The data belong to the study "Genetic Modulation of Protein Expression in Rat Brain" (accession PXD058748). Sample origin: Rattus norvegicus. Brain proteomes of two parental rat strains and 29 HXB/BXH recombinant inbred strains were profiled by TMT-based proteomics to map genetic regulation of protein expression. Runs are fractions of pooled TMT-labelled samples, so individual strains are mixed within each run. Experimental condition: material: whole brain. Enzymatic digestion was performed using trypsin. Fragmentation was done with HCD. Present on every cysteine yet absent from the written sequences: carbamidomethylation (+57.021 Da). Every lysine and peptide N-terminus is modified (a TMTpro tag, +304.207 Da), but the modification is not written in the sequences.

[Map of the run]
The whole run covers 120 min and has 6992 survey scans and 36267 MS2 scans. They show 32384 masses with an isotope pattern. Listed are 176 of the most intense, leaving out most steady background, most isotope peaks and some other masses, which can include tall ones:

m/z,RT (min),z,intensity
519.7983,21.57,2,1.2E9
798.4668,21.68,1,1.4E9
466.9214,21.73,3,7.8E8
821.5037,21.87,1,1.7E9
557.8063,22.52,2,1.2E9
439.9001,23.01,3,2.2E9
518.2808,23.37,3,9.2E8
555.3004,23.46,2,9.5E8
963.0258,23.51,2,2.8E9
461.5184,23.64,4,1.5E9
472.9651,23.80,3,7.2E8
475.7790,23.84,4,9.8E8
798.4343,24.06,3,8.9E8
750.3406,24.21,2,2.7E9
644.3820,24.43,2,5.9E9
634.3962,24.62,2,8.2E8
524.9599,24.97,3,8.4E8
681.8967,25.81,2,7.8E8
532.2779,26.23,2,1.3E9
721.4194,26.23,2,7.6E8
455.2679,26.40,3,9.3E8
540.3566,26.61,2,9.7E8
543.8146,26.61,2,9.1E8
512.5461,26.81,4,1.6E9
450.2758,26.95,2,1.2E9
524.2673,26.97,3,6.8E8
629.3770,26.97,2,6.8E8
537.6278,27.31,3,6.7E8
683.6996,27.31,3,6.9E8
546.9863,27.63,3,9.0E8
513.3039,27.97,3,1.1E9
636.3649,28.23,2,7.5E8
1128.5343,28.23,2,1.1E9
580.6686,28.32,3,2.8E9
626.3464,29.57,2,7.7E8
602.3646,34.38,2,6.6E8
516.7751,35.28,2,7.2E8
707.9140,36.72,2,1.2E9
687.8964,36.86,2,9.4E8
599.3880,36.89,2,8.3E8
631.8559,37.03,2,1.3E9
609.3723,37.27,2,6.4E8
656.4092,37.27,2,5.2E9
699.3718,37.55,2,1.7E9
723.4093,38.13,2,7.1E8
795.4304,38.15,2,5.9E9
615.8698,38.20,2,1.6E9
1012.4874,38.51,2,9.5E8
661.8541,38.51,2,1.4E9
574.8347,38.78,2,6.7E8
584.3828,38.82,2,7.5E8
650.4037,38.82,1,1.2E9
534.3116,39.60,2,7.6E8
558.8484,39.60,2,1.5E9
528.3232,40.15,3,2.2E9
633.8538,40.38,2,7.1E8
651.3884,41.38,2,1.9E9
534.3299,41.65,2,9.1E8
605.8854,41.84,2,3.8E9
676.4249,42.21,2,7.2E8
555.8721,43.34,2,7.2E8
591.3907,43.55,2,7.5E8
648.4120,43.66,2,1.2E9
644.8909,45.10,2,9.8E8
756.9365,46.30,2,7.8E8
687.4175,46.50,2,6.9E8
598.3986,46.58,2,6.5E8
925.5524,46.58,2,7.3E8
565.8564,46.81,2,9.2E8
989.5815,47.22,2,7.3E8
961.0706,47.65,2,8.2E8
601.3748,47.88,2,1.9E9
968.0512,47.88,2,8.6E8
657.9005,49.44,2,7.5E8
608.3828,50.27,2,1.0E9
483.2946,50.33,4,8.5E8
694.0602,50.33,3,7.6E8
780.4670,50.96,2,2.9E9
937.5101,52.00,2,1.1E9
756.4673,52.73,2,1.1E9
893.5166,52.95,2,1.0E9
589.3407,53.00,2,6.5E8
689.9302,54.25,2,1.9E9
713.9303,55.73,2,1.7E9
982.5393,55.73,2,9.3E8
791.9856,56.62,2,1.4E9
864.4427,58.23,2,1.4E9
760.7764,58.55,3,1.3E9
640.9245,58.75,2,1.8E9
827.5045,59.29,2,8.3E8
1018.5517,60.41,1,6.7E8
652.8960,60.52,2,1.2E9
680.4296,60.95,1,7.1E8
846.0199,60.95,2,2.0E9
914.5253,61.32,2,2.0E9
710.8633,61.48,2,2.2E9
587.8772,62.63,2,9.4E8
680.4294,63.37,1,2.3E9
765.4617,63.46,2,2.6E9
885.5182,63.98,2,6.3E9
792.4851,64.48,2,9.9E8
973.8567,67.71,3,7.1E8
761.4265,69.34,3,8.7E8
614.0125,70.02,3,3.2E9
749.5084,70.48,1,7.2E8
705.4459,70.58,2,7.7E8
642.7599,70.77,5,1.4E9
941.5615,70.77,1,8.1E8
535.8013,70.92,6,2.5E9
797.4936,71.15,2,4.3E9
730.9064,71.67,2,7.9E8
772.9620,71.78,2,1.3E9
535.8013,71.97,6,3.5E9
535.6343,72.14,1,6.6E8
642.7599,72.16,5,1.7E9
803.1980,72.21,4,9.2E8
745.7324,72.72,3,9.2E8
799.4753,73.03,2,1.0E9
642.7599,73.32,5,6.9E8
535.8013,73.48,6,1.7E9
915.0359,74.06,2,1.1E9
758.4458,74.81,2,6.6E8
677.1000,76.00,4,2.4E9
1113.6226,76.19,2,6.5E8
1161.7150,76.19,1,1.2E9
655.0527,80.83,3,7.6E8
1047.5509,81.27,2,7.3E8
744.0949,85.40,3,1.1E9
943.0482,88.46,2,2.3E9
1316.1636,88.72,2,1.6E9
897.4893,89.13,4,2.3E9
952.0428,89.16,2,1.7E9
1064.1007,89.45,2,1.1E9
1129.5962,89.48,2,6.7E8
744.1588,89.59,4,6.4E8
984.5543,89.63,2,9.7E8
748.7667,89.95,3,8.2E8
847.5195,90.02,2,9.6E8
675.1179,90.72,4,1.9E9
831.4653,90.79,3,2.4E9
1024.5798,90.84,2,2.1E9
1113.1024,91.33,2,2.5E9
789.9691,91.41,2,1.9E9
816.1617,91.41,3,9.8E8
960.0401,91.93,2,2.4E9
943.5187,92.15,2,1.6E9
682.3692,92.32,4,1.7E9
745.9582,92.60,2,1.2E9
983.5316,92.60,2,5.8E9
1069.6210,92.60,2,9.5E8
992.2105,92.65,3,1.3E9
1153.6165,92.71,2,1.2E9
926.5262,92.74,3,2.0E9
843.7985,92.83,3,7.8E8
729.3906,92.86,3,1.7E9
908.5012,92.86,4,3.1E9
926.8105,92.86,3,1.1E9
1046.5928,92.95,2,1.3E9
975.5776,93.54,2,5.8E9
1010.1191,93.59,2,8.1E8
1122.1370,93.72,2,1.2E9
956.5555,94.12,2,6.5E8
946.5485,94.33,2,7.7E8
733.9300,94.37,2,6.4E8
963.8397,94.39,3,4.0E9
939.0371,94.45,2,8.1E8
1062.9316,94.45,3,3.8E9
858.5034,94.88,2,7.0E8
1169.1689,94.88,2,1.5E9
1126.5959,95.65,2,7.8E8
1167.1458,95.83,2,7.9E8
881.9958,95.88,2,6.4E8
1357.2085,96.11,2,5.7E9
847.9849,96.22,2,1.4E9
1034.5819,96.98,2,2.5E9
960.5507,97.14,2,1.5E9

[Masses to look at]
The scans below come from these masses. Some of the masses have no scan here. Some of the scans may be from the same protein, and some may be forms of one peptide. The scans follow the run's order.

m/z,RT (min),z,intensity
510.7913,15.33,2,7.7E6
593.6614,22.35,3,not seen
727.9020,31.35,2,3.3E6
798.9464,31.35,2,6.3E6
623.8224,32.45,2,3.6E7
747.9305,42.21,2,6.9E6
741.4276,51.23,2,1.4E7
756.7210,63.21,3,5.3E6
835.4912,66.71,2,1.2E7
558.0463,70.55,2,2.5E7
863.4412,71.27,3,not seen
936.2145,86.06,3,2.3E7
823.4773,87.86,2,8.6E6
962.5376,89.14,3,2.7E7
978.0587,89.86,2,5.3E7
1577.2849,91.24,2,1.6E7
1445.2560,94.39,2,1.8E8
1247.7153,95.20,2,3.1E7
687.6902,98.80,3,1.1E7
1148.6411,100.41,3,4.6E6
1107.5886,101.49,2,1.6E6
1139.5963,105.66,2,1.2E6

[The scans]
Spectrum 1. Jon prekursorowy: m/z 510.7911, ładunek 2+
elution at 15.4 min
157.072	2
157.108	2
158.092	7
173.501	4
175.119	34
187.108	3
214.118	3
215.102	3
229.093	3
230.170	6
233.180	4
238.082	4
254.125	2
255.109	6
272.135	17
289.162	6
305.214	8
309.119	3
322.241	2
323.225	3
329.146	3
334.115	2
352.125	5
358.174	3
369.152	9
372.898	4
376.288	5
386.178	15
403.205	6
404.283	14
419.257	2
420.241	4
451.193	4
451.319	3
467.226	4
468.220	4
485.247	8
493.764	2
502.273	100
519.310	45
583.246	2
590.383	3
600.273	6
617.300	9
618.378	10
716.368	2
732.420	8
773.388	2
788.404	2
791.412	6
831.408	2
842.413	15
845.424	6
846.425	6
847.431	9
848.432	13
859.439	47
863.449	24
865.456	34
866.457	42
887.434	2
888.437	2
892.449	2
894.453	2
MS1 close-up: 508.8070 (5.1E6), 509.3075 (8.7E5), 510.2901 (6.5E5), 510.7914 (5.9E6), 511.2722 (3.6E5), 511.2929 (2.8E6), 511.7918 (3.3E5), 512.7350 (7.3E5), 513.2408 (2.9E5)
Proposed peptide: VDVNGGR (prob. 0.50); alternatively VDVGNGR (prob. 0.10); alternatively VDVGGNR (prob. 0.10)
Peaks accounted for, assuming the first: 175.119 [y1 +R]; 289.162 [y3 +GG]; 403.205 [y4 +N]; 502.273 [y5 +V]; 617.300 [y6 +D]; 404.283 [b1 +V]; 519.310 [b2 +D]; 618.378 [b3 +V]; 732.420 [b4 +N]; 157.108 [y1-H2O]; 158.092 [y1-NH3]; 272.135 [y3-NH3]; 386.178 [y4-NH3]; 485.247 [y5-NH3]; 600.273 [y6-NH3]; 376.288 [a1]; 590.383 [a3]; 187.108 [int(DV-CO)]; 214.118 [int(VN)]; 215.102 [int(DV)]; 229.093 [int(NGG)]; 329.146 [int(DVN)]; 305.214 [cleaved tag]

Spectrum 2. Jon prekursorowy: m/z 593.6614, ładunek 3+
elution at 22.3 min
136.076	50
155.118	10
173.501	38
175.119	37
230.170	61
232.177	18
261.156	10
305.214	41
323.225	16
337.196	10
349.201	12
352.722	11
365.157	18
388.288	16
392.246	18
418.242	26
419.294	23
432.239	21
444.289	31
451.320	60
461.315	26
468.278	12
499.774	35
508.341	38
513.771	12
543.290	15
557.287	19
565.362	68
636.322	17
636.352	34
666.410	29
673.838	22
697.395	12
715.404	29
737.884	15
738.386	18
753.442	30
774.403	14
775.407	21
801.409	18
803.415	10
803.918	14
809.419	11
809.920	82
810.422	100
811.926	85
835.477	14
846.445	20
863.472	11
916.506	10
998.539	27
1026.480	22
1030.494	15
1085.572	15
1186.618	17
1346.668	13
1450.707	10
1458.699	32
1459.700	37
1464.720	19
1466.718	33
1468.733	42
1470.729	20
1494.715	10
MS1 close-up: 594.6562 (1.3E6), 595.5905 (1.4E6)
Proposed peptide: RPSSMYSTGGK (prob. 0.99)
Protein: Tripartite motif-containing protein 3 (Trim3, O70277)
Peaks accounted for: 451.320 [y1 +K]; 508.341 [y2 +G]; 565.362 [y3 +G]; 666.410 [y4 +T]; 753.442 [y5 +S]; 916.506 [y6 +Y]; 461.315 [b1 +R]; 863.472 [b5]; 432.239 [b5 2+]; 513.771 [b6 2+ +Y]; 557.287 [b7 2+ +S]; 636.322 [b9 2+ +TG]; 715.404 [b4-NH3]; 846.445 [b5-NH3]; 835.477 [a5]; 136.076 [Imm-Y]; 305.214 [cleaved tag]

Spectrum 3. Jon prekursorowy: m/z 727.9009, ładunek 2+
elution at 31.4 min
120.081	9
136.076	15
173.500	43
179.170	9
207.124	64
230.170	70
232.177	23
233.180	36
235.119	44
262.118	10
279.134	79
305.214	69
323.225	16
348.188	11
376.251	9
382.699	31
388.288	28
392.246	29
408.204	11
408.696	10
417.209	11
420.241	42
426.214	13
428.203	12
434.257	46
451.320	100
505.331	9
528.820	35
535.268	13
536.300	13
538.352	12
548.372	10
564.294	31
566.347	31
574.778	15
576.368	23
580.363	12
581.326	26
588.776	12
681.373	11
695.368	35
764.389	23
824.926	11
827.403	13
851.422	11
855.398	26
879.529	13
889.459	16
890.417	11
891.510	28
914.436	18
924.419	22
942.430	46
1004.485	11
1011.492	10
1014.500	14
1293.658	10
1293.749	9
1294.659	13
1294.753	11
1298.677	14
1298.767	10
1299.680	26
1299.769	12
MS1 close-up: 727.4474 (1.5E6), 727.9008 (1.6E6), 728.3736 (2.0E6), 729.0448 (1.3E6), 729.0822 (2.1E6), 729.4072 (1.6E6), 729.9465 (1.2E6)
Proposed peptide: DGSPLDDK (prob. 0.98)
Protein: Roundabout homolog 1 (Robo1, O55005)
Peaks accounted for: 451.320 [y1 +K]; 566.347 [y2 +D]; 681.373 [y3 +D]; 891.510 [y5 +PL]; 420.241 [b1 +D]; 564.294 [b3 +GS]; 889.459 [b6 +PLD]; 1004.485 [b7 +D]; 392.246 [a1]; 536.300 [a3]; 305.214 [cleaved tag]

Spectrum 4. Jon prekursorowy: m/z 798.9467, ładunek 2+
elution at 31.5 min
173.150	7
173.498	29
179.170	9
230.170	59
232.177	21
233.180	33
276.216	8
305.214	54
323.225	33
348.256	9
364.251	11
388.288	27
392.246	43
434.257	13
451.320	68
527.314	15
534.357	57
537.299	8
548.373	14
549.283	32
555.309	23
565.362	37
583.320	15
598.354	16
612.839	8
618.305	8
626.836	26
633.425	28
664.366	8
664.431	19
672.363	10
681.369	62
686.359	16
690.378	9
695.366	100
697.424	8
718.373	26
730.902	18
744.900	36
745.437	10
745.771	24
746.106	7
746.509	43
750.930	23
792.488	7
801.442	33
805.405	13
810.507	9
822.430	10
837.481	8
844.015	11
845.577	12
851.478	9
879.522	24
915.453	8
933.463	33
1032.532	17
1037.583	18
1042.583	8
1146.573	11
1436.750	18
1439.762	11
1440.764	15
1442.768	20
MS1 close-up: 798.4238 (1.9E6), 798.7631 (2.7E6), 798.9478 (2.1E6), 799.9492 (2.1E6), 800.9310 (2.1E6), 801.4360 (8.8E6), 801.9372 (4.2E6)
Proposed peptide: SYYSQVNK (prob. 0.99)
Protein: Protein SCAI (Scai, A0A8I6GB80)
Peaks accounted for: 451.320 [y1 +K]; 565.362 [y2 +N]; 664.431 [y3 +V]; 792.488 [y4 +Q]; 879.522 [y5 +S]; 1042.583 [y6 +Y]; 392.246 [b1 +S]; 555.309 [b2 +Y]; 718.373 [b3 +Y]; 805.405 [b4 +S]; 933.463 [b5 +Q]; 1032.532 [b6 +V]; 1146.573 [b7 +N]; 537.299 [b2-H2O]; 915.453 [b5-H2O]; 364.251 [a1]; 527.314 [a2]; 690.378 [a3]; 305.214 [cleaved tag]

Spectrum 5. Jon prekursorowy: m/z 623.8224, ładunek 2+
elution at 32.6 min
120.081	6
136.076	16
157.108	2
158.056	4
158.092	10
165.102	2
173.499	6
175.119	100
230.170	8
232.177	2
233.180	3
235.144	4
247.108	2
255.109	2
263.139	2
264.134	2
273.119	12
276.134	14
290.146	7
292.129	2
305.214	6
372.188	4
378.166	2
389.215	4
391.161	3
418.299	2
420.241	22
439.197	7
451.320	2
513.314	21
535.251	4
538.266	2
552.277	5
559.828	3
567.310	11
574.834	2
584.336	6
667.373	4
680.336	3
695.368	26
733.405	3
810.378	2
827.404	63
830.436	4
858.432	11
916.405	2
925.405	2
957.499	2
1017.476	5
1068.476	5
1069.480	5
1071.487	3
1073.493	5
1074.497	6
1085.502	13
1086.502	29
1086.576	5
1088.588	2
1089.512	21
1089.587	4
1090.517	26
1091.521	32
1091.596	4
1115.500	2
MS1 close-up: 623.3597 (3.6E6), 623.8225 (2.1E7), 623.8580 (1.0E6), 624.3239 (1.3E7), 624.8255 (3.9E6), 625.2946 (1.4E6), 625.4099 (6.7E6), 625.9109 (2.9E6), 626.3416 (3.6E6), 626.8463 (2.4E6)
Proposed peptide: DFQYVDR (prob. 0.99)
Protein: Epsin-1 (Epn1, O88339)
Peaks accounted for: 175.119 [y1 +R]; 290.146 [y2 +D]; 389.215 [y3 +V]; 552.277 [y4 +Y]; 680.336 [y5 +Q]; 827.404 [y6 +F]; 420.241 [b1 +D]; 567.310 [b2 +F]; 695.368 [b3 +Q]; 858.432 [b4 +Y]; 957.499 [b5 +V]; 157.108 [y1-H2O]; 158.092 [y1-NH3]; 273.119 [y2-NH3]; 372.188 [y3-NH3]; 535.251 [y4-NH3]; 810.378 [y6-NH3]; 667.373 [a3]; 830.436 [a4]; 235.144 [int(YV-CO)]; 263.139 [int(YV)]; 264.134 [int(QY-CO)]; 276.134 [int(FQ)]; 292.129 [int(QY)]; 378.166 [int(YVD)]; 439.197 [int(FQY)]; 538.266 [int(FQYV)]; 120.081 [Imm-F]; 136.076 [Imm-Y]; 305.214 [cleaved tag]

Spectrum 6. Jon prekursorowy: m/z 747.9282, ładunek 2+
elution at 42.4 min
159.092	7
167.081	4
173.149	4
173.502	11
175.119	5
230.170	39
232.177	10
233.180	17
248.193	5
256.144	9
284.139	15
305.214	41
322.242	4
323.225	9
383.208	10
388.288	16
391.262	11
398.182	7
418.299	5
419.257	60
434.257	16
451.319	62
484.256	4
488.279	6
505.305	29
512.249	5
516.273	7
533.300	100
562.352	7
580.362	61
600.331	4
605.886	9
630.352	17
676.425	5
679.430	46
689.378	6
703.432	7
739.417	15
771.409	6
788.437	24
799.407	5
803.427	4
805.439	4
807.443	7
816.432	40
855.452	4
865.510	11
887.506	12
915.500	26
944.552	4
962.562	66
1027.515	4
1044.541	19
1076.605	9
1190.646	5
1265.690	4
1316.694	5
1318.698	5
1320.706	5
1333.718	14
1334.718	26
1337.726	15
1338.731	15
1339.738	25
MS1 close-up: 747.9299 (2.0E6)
Proposed peptide: NNPWVEK (prob. 0.99)
Protein: G protein subunit gamma 13 (Gng13, G3V8Y0)
Peaks accounted for: 451.319 [y1 +K]; 580.362 [y2 +E]; 679.430 [y3 +V]; 865.510 [y4 +W]; 962.562 [y5 +P]; 1076.605 [y6 +N]; 419.257 [b1 +N]; 533.300 [b2 +N]; 630.352 [b3 +P]; 816.432 [b4 +W]; 915.500 [b5 +V]; 1044.541 [b6 +E]; 562.352 [y2-H2O]; 944.552 [y5-H2O]; 516.273 [b2-NH3]; 799.407 [b4-NH3]; 1027.515 [b6-NH3]; 391.262 [a1]; 505.305 [a2]; 788.437 [a4]; 887.506 [a5]; 739.417 [parent-NH3 2+]; 256.144 [int(PW-CO)]; 284.139 [int(PW)]; 383.208 [int(PWV)]; 398.182 [int(NPW)]; 512.249 [int(PWVE)]; 159.092 [Imm-W]; 305.214 [cleaved tag]

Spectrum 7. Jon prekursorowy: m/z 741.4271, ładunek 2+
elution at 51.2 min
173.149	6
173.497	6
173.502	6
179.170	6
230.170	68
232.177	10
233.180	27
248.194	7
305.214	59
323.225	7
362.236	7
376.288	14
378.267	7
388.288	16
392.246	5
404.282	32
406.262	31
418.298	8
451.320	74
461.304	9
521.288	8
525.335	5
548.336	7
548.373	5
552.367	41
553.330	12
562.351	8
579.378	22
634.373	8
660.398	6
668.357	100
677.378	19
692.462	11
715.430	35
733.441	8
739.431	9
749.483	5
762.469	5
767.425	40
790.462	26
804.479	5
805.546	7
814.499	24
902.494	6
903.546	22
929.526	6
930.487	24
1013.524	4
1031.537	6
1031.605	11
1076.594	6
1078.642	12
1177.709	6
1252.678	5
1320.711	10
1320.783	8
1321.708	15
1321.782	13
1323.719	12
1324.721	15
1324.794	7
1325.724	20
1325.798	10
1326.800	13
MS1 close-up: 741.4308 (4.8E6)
Proposed peptide: TFDVYTK (prob. 0.99)
Protein: Protein SCAI (Scai, A0A8I6GB80)
Peaks accounted for: 451.320 [y1 +K]; 552.367 [y2 +T]; 715.430 [y3 +Y]; 814.499 [y4 +V]; 929.526 [y5 +D]; 1076.594 [y6 +F]; 406.262 [b1 +T]; 553.330 [b2 +F]; 668.357 [b3 +D]; 767.425 [b4 +V]; 930.487 [b5 +Y]; 1031.537 [b6 +T]; 1013.524 [b6-H2O]; 378.267 [a1]; 525.335 [a2]; 739.431 [a4]; 902.494 [a5]; 305.214 [cleaved tag]

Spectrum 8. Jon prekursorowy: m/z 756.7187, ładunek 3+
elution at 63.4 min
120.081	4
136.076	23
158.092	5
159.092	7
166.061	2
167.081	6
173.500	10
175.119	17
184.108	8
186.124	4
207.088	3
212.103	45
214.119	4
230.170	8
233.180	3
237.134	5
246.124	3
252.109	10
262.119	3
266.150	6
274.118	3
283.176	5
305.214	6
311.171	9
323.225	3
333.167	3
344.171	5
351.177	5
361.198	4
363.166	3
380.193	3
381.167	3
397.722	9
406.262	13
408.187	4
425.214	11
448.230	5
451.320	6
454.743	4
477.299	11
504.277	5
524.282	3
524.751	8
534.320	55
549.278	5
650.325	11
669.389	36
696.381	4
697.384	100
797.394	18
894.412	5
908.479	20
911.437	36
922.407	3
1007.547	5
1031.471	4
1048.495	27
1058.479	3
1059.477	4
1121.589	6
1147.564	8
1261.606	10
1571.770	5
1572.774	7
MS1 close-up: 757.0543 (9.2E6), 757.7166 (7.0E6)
Proposed peptide: TAGYPNVNVHNFTTSWR (prob. 0.99)
Protein: Spectrin beta chain, non-erythrocytic 2 (Sptbn2, Q9QWN8)
Peaks accounted for: 175.119 [y1 +R]; 361.198 [y2 +W]; 448.230 [y3 +S]; 549.278 [y4 +T]; 650.325 [y5 +T]; 797.394 [y6 +F]; 911.437 [y7 +N]; 1048.495 [y8 +H]; 524.751 [y8 2+]; 1147.564 [y9 +V]; 1261.606 [y10 +N]; 1571.770 [y13 +PNV]; 406.262 [b1 +T]; 477.299 [b2 +A]; 534.320 [b3 +G]; 697.384 [b4 +Y]; 908.479 [b6 +PN]; 1007.547 [b7 +V]; 1121.589 [b8 +N]; 158.092 [y1-NH3]; 344.171 [y2-NH3]; 894.412 [y7-NH3]; 1031.471 [y8-NH3]; 669.389 [a4]; 184.108 [int(PN-CO)]; 186.124 [int(NV-CO)]; 212.103 [int(PN)]; 214.119 [int(NV)]; 237.134 [int(VH)]; 246.124 [int(SW-CO)]; 252.109 [int(HN)]; 262.119 [int(NF)]; 274.118 [int(SW)]; 311.171 [int(PNV)]; 351.177 [int(NVH)]; 363.166 [int(NFT)]; 425.214 [int(PNVN)]; 524.282 [int(PNVNV)]; 120.081 [Imm-F]; 136.076 [Imm-Y]; 159.092 [Imm-W]; 305.214 [cleaved tag]; 1572.774 [y13 isotope]

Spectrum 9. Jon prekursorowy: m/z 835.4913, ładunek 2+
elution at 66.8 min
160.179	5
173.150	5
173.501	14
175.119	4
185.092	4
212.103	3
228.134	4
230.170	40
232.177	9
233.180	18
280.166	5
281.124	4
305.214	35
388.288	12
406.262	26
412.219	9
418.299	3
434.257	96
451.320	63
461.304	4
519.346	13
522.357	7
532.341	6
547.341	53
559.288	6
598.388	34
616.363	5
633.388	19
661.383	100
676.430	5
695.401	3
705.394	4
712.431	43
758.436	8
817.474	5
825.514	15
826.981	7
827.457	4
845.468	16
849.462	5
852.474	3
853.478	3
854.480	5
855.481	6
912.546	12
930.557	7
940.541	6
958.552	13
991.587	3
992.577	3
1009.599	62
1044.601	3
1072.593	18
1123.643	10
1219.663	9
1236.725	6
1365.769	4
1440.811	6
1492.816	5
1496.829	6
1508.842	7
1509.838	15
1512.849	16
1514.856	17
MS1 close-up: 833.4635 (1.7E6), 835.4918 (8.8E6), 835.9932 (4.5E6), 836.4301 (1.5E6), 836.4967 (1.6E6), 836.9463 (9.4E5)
Proposed peptide: ELNPSLNFK (prob. 0.99)
Protein: CCR4-NOT transcription complex, subunit 1 (Cnot1, G3V7M0)
Peaks accounted for: 451.320 [y1 +K]; 598.388 [y2 +F]; 712.431 [y3 +N]; 825.514 [y4 +L]; 912.546 [y5 +S]; 1009.599 [y6 +P]; 1123.643 [y7 +N]; 1236.725 [y8 +L]; 434.257 [b1 +E]; 547.341 [b2 +L]; 661.383 [b3 +N]; 758.436 [b4 +P]; 845.468 [b5 +S]; 958.552 [b6 +L]; 1072.593 [b7 +N]; 1219.663 [b8 +F]; 695.401 [y3-NH3]; 991.587 [y6-H2O]; 992.577 [y6-NH3]; 827.457 [b5-H2O]; 940.541 [b6-H2O]; 406.262 [a1]; 519.346 [a2]; 633.388 [a3]; 817.474 [a5]; 930.557 [a6]; 1044.601 [a7]; 826.981 [parent-NH3 2+]; 185.092 [int(PS)]; 212.103 [int(NP)]; 228.134 [int(LN)]; 412.219 [int(LNPS)]; 559.288 [int(PSLNF)]; 305.214 [cleaved tag]

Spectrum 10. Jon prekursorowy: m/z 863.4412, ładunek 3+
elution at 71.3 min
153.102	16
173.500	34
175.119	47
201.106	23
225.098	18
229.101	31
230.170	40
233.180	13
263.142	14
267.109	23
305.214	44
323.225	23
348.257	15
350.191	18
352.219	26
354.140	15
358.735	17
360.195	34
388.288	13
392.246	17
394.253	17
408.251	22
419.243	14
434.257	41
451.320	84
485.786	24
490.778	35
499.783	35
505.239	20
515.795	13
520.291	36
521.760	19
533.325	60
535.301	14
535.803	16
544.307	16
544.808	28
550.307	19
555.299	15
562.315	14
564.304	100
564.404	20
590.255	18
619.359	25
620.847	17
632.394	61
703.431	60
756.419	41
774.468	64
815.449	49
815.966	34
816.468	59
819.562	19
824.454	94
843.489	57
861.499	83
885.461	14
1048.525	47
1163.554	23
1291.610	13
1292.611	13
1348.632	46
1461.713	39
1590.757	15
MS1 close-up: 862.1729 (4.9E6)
Proposed peptide: EVVAASHELGQDYEHVTMLR (prob. 0.99)
Protein: Spectrin beta chain, non-erythrocytic 2 (Sptbn2, Q9QWN8)
Peaks accounted for: 175.119 [y1 +R]; 419.243 [y3 +ML]; 520.291 [y4 +T]; 619.359 [y5 +V]; 756.419 [y6 +H]; 885.461 [y7 +E]; 1048.525 [y8 +Y]; 1163.554 [y9 +D]; 1291.610 [y10 +Q]; 1348.632 [y11 +G]; 1461.713 [y12 +L]; 1590.757 [y13 +E]; 434.257 [b1 +E]; 533.325 [b2 +V]; 632.394 [b3 +V]; 703.431 [b4 +A]; 774.468 [b5 +A]; 861.499 [b6 +S]; 499.783 [b7 2+ +H]; 564.304 [b8 2+ +E]; 620.847 [b9 2+ +L]; 843.489 [b6-H2O]; 490.778 [b7-H2O 2+]; 555.299 [b8-H2O 2+]; 225.098 [int(SH)]; 267.109 [int(HE)]; 354.140 [int(SHE)]; 305.214 [cleaved tag]; 1292.611 [y10 isotope]

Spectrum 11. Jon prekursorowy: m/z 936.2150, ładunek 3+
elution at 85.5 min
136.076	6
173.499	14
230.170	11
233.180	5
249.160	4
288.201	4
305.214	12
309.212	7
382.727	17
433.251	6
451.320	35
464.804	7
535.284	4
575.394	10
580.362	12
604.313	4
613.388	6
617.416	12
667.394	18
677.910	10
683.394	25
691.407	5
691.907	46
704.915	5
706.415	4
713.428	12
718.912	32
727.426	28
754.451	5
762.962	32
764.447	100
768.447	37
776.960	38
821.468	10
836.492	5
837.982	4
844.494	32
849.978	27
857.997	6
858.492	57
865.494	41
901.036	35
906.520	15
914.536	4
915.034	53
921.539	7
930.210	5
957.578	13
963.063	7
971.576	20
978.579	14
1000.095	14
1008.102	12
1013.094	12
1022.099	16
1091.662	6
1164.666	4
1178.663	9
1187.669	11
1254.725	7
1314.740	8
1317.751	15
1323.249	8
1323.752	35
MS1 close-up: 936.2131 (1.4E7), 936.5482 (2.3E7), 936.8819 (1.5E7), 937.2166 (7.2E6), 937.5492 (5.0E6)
Proposed peptide: RREPLPSLEAVYLITPSEK (prob. 0.99)
Protein: Syntaxin-binding protein 1 (Stxbp1, P61765)
Peaks accounted for: 451.320 [y1 +K]; 580.362 [y2 +E]; 667.394 [y3 +S]; 764.447 [y4 +P]; 382.727 [y4 2+]; 865.494 [y5 +T]; 433.251 [y5 2+]; 978.579 [y6 +I]; 1091.662 [y7 +L]; 1254.725 [y8 +Y]; 617.416 [b2 +RR]; 309.212 [b2 2+]; 691.907 [b9 2+]; 727.426 [b10 2+ +A]; 776.960 [b11 2+ +V]; 858.492 [b12 2+ +Y]; 915.034 [b13 2+ +L]; 971.576 [b14 2+ +I]; 1022.099 [b15 2+ +T]; 1178.663 [b18 2+ +PSE]; 1164.666 [y18-H2O 2+]; 683.394 [b9-NH3 2+]; 718.912 [b10-NH3 2+]; 768.447 [b11-NH3 2+]; 849.978 [b12-NH3 2+]; 906.520 [b13-NH3 2+]; 963.063 [b14-NH3 2+]; 1013.094 [b15-H2O 2+]; 930.210 [parent-H2O 3+]; 136.076 [Imm-Y]; 305.214 [cleaved tag]

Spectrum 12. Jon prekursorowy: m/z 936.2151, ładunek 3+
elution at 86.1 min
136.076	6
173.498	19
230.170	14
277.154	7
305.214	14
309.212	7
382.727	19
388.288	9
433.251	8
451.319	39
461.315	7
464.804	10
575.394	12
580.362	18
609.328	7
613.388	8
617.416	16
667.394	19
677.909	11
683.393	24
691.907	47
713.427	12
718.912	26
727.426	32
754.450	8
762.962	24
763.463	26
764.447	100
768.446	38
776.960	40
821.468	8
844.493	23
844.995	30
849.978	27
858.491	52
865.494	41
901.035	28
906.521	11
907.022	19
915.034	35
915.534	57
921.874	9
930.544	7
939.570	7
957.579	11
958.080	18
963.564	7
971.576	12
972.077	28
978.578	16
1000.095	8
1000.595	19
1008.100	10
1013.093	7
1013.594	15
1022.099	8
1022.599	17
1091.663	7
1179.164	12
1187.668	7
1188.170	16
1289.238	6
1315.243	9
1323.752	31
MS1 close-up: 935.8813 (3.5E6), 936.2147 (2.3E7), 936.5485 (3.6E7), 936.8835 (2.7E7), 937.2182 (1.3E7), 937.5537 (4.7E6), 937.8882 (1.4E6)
The same precursor as scan 11. Recurring here: that scan's y2, y3, y4, y4 2+, y5, y5 2+, y6 and y7.
Proposed peptide: RREPLPSLEAVYLITPSEK (prob. 0.99)
Protein: Syntaxin-binding protein 1 (Stxbp1, P61765)
Peaks accounted for: 451.319 [y1 +K]; 580.362 [y2 +E]; 667.394 [y3 +S]; 764.447 [y4 +P]; 382.727 [y4 2+]; 865.494 [y5 +T]; 433.251 [y5 2+]; 978.578 [y6 +I]; 1091.663 [y7 +L]; 461.315 [b1 +R]; 617.416 [b2 +R]; 309.212 [b2 2+]; 691.907 [b9 2+]; 727.426 [b10 2+ +A]; 776.960 [b11 2+ +V]; 858.491 [b12 2+ +Y]; 915.034 [b13 2+ +L]; 971.576 [b14 2+ +I]; 1022.099 [b15 2+ +T]; 939.570 [b5-NH3]; 683.393 [b9-NH3 2+]; 718.912 [b10-NH3 2+]; 768.446 [b11-NH3 2+]; 849.978 [b12-NH3 2+]; 906.521 [b13-NH3 2+]; 1013.093 [b15-H2O 2+]; 1013.594 [b15-NH3 2+]; 930.544 [parent-NH3 3+]; 277.154 [int(YL)]; 136.076 [Imm-Y]; 305.214 [cleaved tag]; 907.022 [b13-NH3 2+ isotope]; 915.534 [b13 2+ isotope]; 1022.599 [b15 2+ isotope]

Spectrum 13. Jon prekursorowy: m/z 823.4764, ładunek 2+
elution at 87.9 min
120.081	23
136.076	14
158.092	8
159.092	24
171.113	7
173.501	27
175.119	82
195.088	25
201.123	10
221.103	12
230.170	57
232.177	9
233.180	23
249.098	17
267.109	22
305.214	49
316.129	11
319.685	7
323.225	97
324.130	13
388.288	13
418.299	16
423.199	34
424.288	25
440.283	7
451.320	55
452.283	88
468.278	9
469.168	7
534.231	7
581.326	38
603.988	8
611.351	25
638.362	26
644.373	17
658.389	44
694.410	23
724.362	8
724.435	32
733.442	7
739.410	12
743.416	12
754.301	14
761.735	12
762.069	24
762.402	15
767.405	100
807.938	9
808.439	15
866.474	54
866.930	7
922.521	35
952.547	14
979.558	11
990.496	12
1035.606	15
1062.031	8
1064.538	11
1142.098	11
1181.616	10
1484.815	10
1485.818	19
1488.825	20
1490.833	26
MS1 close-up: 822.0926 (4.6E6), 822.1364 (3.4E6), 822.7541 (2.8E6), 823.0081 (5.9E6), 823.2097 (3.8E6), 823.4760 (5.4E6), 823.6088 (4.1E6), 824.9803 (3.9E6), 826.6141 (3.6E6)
Proposed peptide: FEIEVLCK (prob. 0.99)
Protein: CCR4-NOT transcription complex, subunit 1 (Cnot1, G3V7M0)
Peaks accounted for: 451.320 [y1 +K]; 611.351 [y2 +C]; 724.435 [y3 +L]; 952.547 [y5 +EV]; 452.283 [b1 +F]; 581.326 [b2 +E]; 694.410 [b3 +I]; 922.521 [b5 +EV]; 1035.606 [b6 +L]; 424.288 [a1]; 120.081 [Imm-F]; 305.214 [cleaved tag]

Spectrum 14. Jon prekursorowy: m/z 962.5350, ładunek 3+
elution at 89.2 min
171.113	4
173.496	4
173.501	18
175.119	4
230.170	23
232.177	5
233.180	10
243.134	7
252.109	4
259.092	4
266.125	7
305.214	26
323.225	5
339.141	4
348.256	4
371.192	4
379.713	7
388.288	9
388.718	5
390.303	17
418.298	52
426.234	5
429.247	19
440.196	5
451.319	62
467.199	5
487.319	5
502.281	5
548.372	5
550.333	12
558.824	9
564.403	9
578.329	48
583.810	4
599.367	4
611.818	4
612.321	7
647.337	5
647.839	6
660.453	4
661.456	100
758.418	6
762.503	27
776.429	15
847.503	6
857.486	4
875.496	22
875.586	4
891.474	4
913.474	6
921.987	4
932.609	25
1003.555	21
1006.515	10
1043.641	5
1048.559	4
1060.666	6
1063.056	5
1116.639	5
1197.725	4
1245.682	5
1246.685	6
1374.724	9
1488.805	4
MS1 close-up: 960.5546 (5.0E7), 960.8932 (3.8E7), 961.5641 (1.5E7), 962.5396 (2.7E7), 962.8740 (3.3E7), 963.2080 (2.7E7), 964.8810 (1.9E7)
Proposed peptide: LCPTVQLEEISNHQGLTPLK (prob. 0.99)
Protein: Transient receptor potential cation channel subfamily V member 2 (Trpv2, Q9WUD2)
Peaks accounted for: 451.319 [y1 +K]; 564.403 [y2 +L]; 661.456 [y3 +P]; 762.503 [y4 +T]; 875.586 [y5 +L]; 932.609 [y6 +G]; 1060.666 [y7 +Q]; 1197.725 [y8 +H]; 599.367 [y8 2+]; 418.298 [b1 +L]; 578.329 [b2 +C]; 776.429 [b4 +PT]; 875.496 [b5 +V]; 1003.555 [b6 +Q]; 1116.639 [b7 +L]; 1245.682 [b8 +E]; 1374.724 [b9 +E]; 913.474 [b13 2+]; 1043.641 [y7-NH3]; 758.418 [b4-H2O]; 857.486 [b5-H2O]; 390.303 [a1]; 550.333 [a2]; 847.503 [a5]; 171.113 [int(GL)]; 243.134 [int(LE)]; 252.109 [int(NH)]; 259.092 [int(EE)]; 266.125 [int(HQ)]; 339.141 [int(SNH)]; 371.192 [int(QLE)]; 426.234 [int(PTVQ)]; 467.199 [int(SNHQ)]; 305.214 [cleaved tag]; 1246.685 [b8 isotope]

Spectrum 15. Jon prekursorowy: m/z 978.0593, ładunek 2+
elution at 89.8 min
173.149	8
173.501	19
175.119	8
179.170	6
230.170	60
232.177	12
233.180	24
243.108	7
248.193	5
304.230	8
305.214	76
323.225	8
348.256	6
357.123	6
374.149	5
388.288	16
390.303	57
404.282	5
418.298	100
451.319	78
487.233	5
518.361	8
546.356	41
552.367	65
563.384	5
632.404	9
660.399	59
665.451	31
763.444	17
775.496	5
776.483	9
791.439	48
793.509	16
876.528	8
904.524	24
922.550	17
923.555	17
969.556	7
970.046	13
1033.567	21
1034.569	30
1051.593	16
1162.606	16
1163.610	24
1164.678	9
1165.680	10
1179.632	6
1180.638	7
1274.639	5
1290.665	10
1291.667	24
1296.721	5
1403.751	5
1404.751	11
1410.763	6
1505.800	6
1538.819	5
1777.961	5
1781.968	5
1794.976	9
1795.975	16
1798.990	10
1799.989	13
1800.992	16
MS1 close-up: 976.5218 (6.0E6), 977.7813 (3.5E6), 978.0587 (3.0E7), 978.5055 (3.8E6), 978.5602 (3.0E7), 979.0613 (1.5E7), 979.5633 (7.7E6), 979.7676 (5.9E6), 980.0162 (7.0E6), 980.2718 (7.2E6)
Proposed peptide: LQNMLEEQLTK (prob. 0.99)
Protein: GRIP1-associated protein 1 (Gripap1, Q9JHZ4)
Peaks accounted for: 451.319 [y1 +K]; 552.367 [y2 +T]; 665.451 [y3 +L]; 793.509 [y4 +Q]; 922.550 [y5 +E]; 1051.593 [y6 +E]; 1164.678 [y7 +L]; 418.298 [b1 +L]; 546.356 [b2 +Q]; 660.399 [b3 +N]; 791.439 [b4 +M]; 904.524 [b5 +L]; 1033.567 [b6 +E]; 1162.606 [b7 +E]; 1290.665 [b8 +Q]; 1403.751 [b9 +L]; 775.496 [y4-H2O]; 776.483 [y4-NH3]; 1034.569 [y6-NH3]; 390.303 [a1]; 518.361 [a2]; 632.404 [a3]; 763.444 [a4]; 876.528 [a5]; 243.108 [int(QN)]; 374.149 [int(QNM)]; 487.233 [int(QNML)]; 305.214 [cleaved tag]; 923.555 [y5 isotope]; 1165.680 [y7 isotope]

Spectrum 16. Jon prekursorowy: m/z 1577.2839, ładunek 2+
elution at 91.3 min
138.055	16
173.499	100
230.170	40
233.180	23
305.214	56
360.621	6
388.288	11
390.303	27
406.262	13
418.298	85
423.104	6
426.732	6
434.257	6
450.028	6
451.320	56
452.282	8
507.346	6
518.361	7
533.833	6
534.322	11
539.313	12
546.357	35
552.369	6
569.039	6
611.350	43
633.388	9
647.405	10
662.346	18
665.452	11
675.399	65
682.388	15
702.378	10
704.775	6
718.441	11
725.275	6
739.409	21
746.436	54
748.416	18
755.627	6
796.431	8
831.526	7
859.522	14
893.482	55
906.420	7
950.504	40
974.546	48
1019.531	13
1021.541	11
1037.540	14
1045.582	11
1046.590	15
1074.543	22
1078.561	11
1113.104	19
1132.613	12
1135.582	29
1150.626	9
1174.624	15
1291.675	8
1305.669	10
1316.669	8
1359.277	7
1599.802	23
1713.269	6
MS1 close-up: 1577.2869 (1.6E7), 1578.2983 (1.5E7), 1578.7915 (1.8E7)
Proposed peptide: LQEALDAEMLEDEAGVGGAGPGGACK (prob. 0.99)
Protein: Heterogeneous nuclear ribonucleoprotein U-like protein 2 (Hnrnpul2, A6HZV0)
Peaks accounted for: 451.320 [y1 +K]; 611.350 [y2 +C]; 682.388 [y3 +A]; 739.409 [y4 +G]; 796.431 [y5 +G]; 893.482 [y6 +P]; 950.504 [y7 +G]; 1021.541 [y8 +A]; 1078.561 [y9 +G]; 1135.582 [y10 +G]; 1291.675 [y12 +GV]; 418.298 [b1 +L]; 546.357 [b2 +Q]; 675.399 [b3 +E]; 746.436 [b4 +A]; 859.522 [b5 +L]; 974.546 [b6 +D]; 1045.582 [b7 +A]; 1174.624 [b8 +E]; 1305.669 [b9 +M]; 390.303 [a1]; 518.361 [a2]; 647.405 [a3]; 718.441 [a4]; 831.526 [a5]; 305.214 [cleaved tag]

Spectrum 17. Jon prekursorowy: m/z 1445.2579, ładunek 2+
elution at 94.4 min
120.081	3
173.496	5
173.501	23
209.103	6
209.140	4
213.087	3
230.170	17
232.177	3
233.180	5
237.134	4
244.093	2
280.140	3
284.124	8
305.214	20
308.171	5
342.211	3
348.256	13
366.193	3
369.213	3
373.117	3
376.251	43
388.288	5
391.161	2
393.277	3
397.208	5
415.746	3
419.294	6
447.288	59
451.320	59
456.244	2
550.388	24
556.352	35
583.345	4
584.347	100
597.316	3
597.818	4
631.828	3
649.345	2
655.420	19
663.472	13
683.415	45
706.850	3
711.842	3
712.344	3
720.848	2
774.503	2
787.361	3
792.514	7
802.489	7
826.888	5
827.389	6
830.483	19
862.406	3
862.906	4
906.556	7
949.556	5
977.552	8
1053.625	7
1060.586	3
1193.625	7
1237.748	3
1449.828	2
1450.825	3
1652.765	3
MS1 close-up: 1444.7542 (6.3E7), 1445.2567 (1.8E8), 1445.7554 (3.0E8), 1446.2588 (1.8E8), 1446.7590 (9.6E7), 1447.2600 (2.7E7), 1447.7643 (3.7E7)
Proposed peptide: AAHVFFTDSCPDALFNELVK (prob. 0.99)
Protein: Syntaxin-binding protein 1 (Stxbp1, P61765)
Peaks accounted for: 451.320 [y1 +K]; 550.388 [y2 +V]; 663.472 [y3 +L]; 792.514 [y4 +E]; 906.556 [y5 +N]; 1053.625 [y6 +F]; 1237.748 [y8 +AL]; 1449.828 [y10 +PD]; 376.251 [b1 +A]; 447.288 [b2 +A]; 584.347 [b3 +H]; 683.415 [b4 +V]; 830.483 [b5 +F]; 977.552 [b6 +F]; 1193.625 [b8 +TD]; 720.848 [b10 2+ +SC]; 1652.765 [b12 +PD]; 826.888 [b12 2+]; 862.406 [b13 2+ +A]; 774.503 [y4-H2O]; 1060.586 [b7-H2O]; 711.842 [b10-H2O 2+]; 348.256 [a1]; 419.294 [a2]; 556.352 [a3]; 655.420 [a4]; 802.489 [a5]; 949.556 [a6]; 209.103 [int(AH)]; 209.140 [int(HV-CO)]; 213.087 [int(PD)]; 237.134 [int(HV)]; 244.093 [int(NE)]; 284.124 [int(PDA)]; 308.171 [int(AHV)]; 373.117 [int(CPD)]; 391.161 [int(FNE)]; 397.208 [int(PDAL)]; 456.244 [int(NELV)]; 120.081 [Imm-F]; 305.214 [cleaved tag]; 712.344 [b10-H2O 2+ isotope]; 827.389 [b12 2+ isotope]; 862.906 [b13 2+ isotope]; 1450.825 [y10 isotope]

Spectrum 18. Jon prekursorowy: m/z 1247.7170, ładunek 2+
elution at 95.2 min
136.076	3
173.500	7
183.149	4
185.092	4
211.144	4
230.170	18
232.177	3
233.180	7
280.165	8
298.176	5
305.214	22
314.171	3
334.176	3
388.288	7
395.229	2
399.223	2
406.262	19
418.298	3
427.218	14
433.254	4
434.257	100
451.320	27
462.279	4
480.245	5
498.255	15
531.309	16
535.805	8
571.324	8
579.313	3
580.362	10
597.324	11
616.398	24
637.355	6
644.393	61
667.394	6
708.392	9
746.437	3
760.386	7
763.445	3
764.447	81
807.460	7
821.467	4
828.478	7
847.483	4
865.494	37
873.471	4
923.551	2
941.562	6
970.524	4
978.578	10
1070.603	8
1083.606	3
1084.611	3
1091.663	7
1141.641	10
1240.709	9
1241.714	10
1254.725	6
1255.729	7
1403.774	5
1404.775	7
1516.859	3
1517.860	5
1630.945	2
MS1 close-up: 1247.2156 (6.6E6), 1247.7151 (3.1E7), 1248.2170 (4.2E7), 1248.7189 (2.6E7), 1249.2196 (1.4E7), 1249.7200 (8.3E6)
Against scan 11, the neutral mass is about 312.20 Da lighter. Shared peaks include scan 11's y1, y2, y3, y4, y5, y6, y7 and y8.
Proposed peptide: EPLPSLEAVYLITPSEK (prob. 0.99)
Protein: Syntaxin-binding protein 1 (Stxbp1, P61765)
Peaks accounted for: 451.320 [y1 +K]; 580.362 [y2 +E]; 667.394 [y3 +S]; 764.447 [y4 +P]; 865.494 [y5 +T]; 978.578 [y6 +I]; 1091.663 [y7 +L]; 1254.725 [y8 +Y]; 434.257 [b1 +E]; 531.309 [b2 +P]; 644.393 [b3 +L]; 828.478 [b5 +PS]; 941.562 [b6 +L]; 1070.603 [b7 +E]; 1141.641 [b8 +A]; 1240.709 [b9 +V]; 1403.774 [b10 +Y]; 1516.859 [b11 +L]; 746.437 [y4-H2O]; 847.483 [y5-H2O]; 923.551 [b6-H2O]; 406.262 [a1]; 616.398 [a3]; 183.149 [int(PL-CO)]; 185.092 [int(PS)]; 211.144 [int(PL)]; 280.165 [int(LPS-H2O)]; 298.176 [int(LPS)]; 314.171 [int(LEA)]; 334.176 [int(AVY)]; 395.229 [int(PLPS)]; 399.223 [int(ITPS)]; 427.218 [int(PSLE)]; 498.255 [int(PSLEA)]; 597.324 [int(PSLEAV)]; 637.355 [int(PLPSLE)]; 136.076 [Imm-Y]; 305.214 [cleaved tag]; 1241.714 [b9 isotope]; 1255.729 [y8 isotope]; 1404.775 [b10 isotope]; 1517.860 [b11 isotope]

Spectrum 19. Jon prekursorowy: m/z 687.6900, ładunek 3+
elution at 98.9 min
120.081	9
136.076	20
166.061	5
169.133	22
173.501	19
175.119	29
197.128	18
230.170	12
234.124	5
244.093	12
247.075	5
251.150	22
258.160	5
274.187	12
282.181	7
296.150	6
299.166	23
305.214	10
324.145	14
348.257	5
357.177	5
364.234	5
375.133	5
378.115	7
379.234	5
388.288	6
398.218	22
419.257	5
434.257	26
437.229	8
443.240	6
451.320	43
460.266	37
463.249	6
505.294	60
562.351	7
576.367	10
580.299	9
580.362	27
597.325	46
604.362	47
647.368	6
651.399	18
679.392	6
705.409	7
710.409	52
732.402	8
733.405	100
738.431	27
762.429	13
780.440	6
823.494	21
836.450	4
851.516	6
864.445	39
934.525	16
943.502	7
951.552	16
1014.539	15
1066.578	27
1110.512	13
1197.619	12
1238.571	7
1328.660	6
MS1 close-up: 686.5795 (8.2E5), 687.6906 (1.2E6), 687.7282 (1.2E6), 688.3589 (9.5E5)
Proposed peptide: EAVEMMDQIIHWVR (prob. 0.99)
Protein: N-acylglucosamine 2-epimerase (Renbp, P51607)
Peaks accounted for: 175.119 [y1 +R]; 274.187 [y2 +V]; 460.266 [y3 +W]; 597.325 [y4 +H]; 299.166 [y4 2+]; 710.409 [y5 +I]; 823.494 [y6 +I]; 951.552 [y7 +Q]; 1066.578 [y8 +D]; 1197.619 [y9 +M]; 1328.660 [y10 +M]; 434.257 [b1 +E]; 505.294 [b2 +A]; 604.362 [b3 +V]; 733.405 [b4 +E]; 864.445 [b5 +M]; 1110.512 [b7 +MD]; 1238.571 [b8 +Q]; 443.240 [y3-NH3]; 580.299 [y4-NH3]; 934.525 [y7-NH3]; 576.367 [a3]; 705.409 [a4]; 836.450 [a5]; 244.093 [int(DQ)]; 247.075 [int(MD)]; 251.150 [int(IH)]; 296.150 [int(HW-CO)]; 324.145 [int(HW)]; 357.177 [int(DQI)]; 364.234 [int(IIH)]; 375.133 [int(MDQ)]; 378.115 [int(MMD)]; 437.229 [int(IHW)]; 305.214 [cleaved tag]

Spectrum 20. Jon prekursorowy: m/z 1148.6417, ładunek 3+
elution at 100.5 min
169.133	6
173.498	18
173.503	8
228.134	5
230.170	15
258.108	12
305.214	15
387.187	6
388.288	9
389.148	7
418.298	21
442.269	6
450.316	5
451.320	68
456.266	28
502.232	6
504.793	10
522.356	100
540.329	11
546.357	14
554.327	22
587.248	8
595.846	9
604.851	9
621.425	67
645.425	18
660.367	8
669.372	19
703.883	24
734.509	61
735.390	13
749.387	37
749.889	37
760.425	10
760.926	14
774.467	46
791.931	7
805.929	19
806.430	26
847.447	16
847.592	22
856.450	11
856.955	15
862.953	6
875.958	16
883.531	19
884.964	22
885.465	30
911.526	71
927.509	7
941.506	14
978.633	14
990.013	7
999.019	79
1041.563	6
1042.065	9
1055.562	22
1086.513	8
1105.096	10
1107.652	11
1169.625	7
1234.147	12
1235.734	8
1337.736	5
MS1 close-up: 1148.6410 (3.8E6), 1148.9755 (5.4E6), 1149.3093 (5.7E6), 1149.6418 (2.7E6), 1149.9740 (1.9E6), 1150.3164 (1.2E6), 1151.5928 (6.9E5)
Proposed peptide: LQVEHPVTECITGLDLVQEMILVAK (prob. 0.99)
Protein: Propionyl-CoA carboxylase alpha chain, mitochondrial (Pcca, A0A8I6A8G9)
Peaks accounted for: 451.320 [y1 +K]; 522.356 [y2 +A]; 621.425 [y3 +V]; 734.509 [y4 +L]; 847.592 [y5 +I]; 978.633 [y6 +M]; 1235.734 [y8 +QE]; 418.298 [b1 +L]; 546.357 [b2 +Q]; 645.425 [b3 +V]; 774.467 [b4 +E]; 911.526 [b5 +H]; 456.266 [b5 2+]; 504.793 [b6 2+ +P]; 1107.652 [b7 +V]; 554.327 [b7 2+]; 604.851 [b8 2+ +T]; 1337.736 [b9 +E]; 669.372 [b9 2+]; 749.387 [b10 2+ +C]; 805.929 [b11 2+ +I]; 856.450 [b12 2+ +T]; 884.964 [b13 2+ +G]; 941.506 [b14 2+ +L]; 999.019 [b15 2+ +D]; 1055.562 [b16 2+ +L]; 1105.096 [b17 2+ +V]; 595.846 [b8-H2O 2+]; 660.367 [b9-H2O 2+]; 847.447 [b12-H2O 2+]; 875.958 [b13-H2O 2+]; 990.013 [b15-H2O 2+]; 883.531 [a5]; 228.134 [int(QV)]; 258.108 [int(QE)]; 387.187 [int(TGLD)]; 389.148 [int(QEM)]; 502.232 [int(QEMI)]; 587.248 [int(PVTEC)]; 305.214 [cleaved tag]; 749.889 [b10 2+ isotope]; 806.430 [b11 2+ isotope]; 856.955 [b12 2+ isotope]; 885.465 [b13 2+ isotope]

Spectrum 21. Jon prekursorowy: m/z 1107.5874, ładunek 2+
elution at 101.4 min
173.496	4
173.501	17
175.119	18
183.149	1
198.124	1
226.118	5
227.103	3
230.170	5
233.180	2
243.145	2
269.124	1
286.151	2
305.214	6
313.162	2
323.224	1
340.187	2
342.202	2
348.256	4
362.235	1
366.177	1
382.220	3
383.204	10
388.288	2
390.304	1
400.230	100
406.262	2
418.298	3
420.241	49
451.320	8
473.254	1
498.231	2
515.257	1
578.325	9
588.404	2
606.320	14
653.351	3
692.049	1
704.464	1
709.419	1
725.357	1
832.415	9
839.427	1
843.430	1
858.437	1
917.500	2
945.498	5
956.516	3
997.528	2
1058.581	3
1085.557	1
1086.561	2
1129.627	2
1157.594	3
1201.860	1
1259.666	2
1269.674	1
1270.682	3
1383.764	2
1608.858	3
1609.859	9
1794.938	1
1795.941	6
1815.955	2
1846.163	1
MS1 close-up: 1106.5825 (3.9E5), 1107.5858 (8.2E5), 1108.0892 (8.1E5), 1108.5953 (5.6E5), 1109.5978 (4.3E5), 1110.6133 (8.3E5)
Proposed peptide: DWPEILAELTNLDPQR (prob. 0.99)
Protein: Krev interaction trapped protein 1 (Krit1, A6K277)
Peaks accounted for: 175.119 [y1 +R]; 400.230 [y3 +PQ]; 515.257 [y4 +D]; 843.430 [y7 +TNL]; 956.516 [y8 +L]; 1085.557 [y9 +E]; 1269.674 [y11 +LA]; 1608.858 [y14 +PEI]; 1794.938 [y15 +W]; 420.241 [b1 +D]; 606.320 [b2 +W]; 832.415 [b4 +PE]; 945.498 [b5 +I]; 1058.581 [b6 +L]; 1129.627 [b7 +A]; 286.151 [y2-NH3]; 382.220 [y3-H2O]; 383.204 [y3-NH3]; 498.231 [y4-NH3]; 725.357 [y6-NH3]; 578.325 [a2]; 917.500 [a5]; 198.124 [int(PQ-CO)]; 226.118 [int(PQ)]; 227.103 [int(PE)]; 340.187 [int(PEI)]; 653.351 [int(PEILAE)]; 305.214 [cleaved tag]; 1086.561 [y9 isotope]

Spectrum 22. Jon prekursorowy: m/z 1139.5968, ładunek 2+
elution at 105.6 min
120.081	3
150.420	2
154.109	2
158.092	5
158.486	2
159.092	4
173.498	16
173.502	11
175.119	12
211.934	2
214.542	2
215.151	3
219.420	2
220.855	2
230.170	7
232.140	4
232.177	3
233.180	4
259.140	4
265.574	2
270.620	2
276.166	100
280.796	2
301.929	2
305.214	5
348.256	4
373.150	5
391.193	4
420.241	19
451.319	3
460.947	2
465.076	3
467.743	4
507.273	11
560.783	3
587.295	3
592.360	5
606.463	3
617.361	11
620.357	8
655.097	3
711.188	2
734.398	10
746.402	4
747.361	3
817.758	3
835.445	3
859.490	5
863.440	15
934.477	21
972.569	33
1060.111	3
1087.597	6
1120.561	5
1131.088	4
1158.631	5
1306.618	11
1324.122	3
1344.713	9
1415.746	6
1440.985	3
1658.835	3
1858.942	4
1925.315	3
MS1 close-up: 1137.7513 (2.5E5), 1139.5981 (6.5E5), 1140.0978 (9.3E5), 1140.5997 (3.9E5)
Proposed peptide: DSLNEAWADLLELLDTR (prob. 0.99)
Protein: Spectrin beta chain, non-erythrocytic 2 (Sptbn2, Q9QWN8)
Peaks accounted for: 175.119 [y1 +R]; 276.166 [y2 +T]; 391.193 [y3 +D]; 617.361 [y5 +LL]; 746.402 [y6 +E]; 859.490 [y7 +L]; 972.569 [y8 +L]; 1087.597 [y9 +D]; 1158.631 [y10 +A]; 1344.713 [y11 +W]; 1415.746 [y12 +A]; 1658.835 [y14 +NE]; 1858.942 [y16 +SL]; 420.241 [b1 +D]; 507.273 [b2 +S]; 620.357 [b3 +L]; 734.398 [b4 +N]; 863.440 [b5 +E]; 934.477 [b6 +A]; 1120.561 [b7 +W]; 1306.618 [b9 +AD]; 158.092 [y1-NH3]; 259.140 [y2-NH3]; 592.360 [a3]; 835.445 [a5]; 1131.088 [parent-NH3 2+]; 373.150 [int(WAD)]; 159.092 [Imm-W]; 305.214 [cleaved tag]

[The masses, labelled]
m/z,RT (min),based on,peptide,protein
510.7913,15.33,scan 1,VDVNGGR (only a guess),-
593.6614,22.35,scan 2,RPSSMYSTGGK,Trim3
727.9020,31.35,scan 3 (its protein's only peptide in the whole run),DGSPLDDK,Robo1 (rests on one peptide)
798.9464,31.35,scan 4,SYYSQVNK,Scai
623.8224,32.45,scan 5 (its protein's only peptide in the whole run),DFQYVDR,Epn1 (rests on one peptide)
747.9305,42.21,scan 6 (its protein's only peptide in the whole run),NNPWVEK,Gng13 (rests on one peptide)
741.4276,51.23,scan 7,TFDVYTK,Scai
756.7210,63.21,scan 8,TAGYPNVNVHNFTTSWR,Sptbn2
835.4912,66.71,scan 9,ELNPSLNFK,Cnot1
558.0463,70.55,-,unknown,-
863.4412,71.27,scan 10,EVVAASHELGQDYEHVTMLR,Sptbn2
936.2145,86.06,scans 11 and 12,RREPLPSLEAVYLITPSEK,Stxbp1
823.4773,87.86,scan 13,FEIEVLCK,Cnot1
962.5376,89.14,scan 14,LCPTVQLEEISNHQGLTPLK,Trpv2
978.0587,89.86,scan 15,LQNMLEEQLTK,Gripap1
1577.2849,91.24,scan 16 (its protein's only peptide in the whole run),LQEALDAEMLEDEAGVGGAGPGGACK,Hnrnpul2 (rests on one peptide)
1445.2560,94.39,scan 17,AAHVFFTDSCPDALFNELVK,Stxbp1
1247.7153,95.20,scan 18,EPLPSLEAVYLITPSEK,Stxbp1
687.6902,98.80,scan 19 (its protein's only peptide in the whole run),EAVEMMDQIIHWVR,Renbp (rests on one peptide)
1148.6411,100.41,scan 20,LQVEHPVTECITGLDLVQEMILVAK,Pcca
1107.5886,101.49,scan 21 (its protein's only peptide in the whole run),DWPEILAELTNLDPQR,Krit1 (rests on one peptide)
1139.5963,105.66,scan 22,DSLNEAWADLLELLDTR,Sptbn2

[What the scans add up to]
- Scans 4 and 7: 2 peptides of Protein SCAI (Scai, A0A8I6GB80). These scans cover residues 95-101 and 162-169 of its 607 residues.
- Scans 8, 10 and 22: 3 peptides of Spectrin beta chain, non-erythrocytic 2 (Sptbn2, Q9QWN8). These scans cover residues 190-206, 1714-1733 and 1777-1793 of its 2388 residues.
- Scans 9 and 13: 2 peptides of CCR4-NOT transcription complex, subunit 1 (Cnot1, G3V7M0). These scans cover residues 347-355 and 1281-1288 of its 2376 residues.
- Scans 11, 12, 17 and 18: 3 peptides of Syntaxin-binding protein 1 (Stxbp1, P61765). These scans cover residues 64-82 and 101-120 of its 594 residues.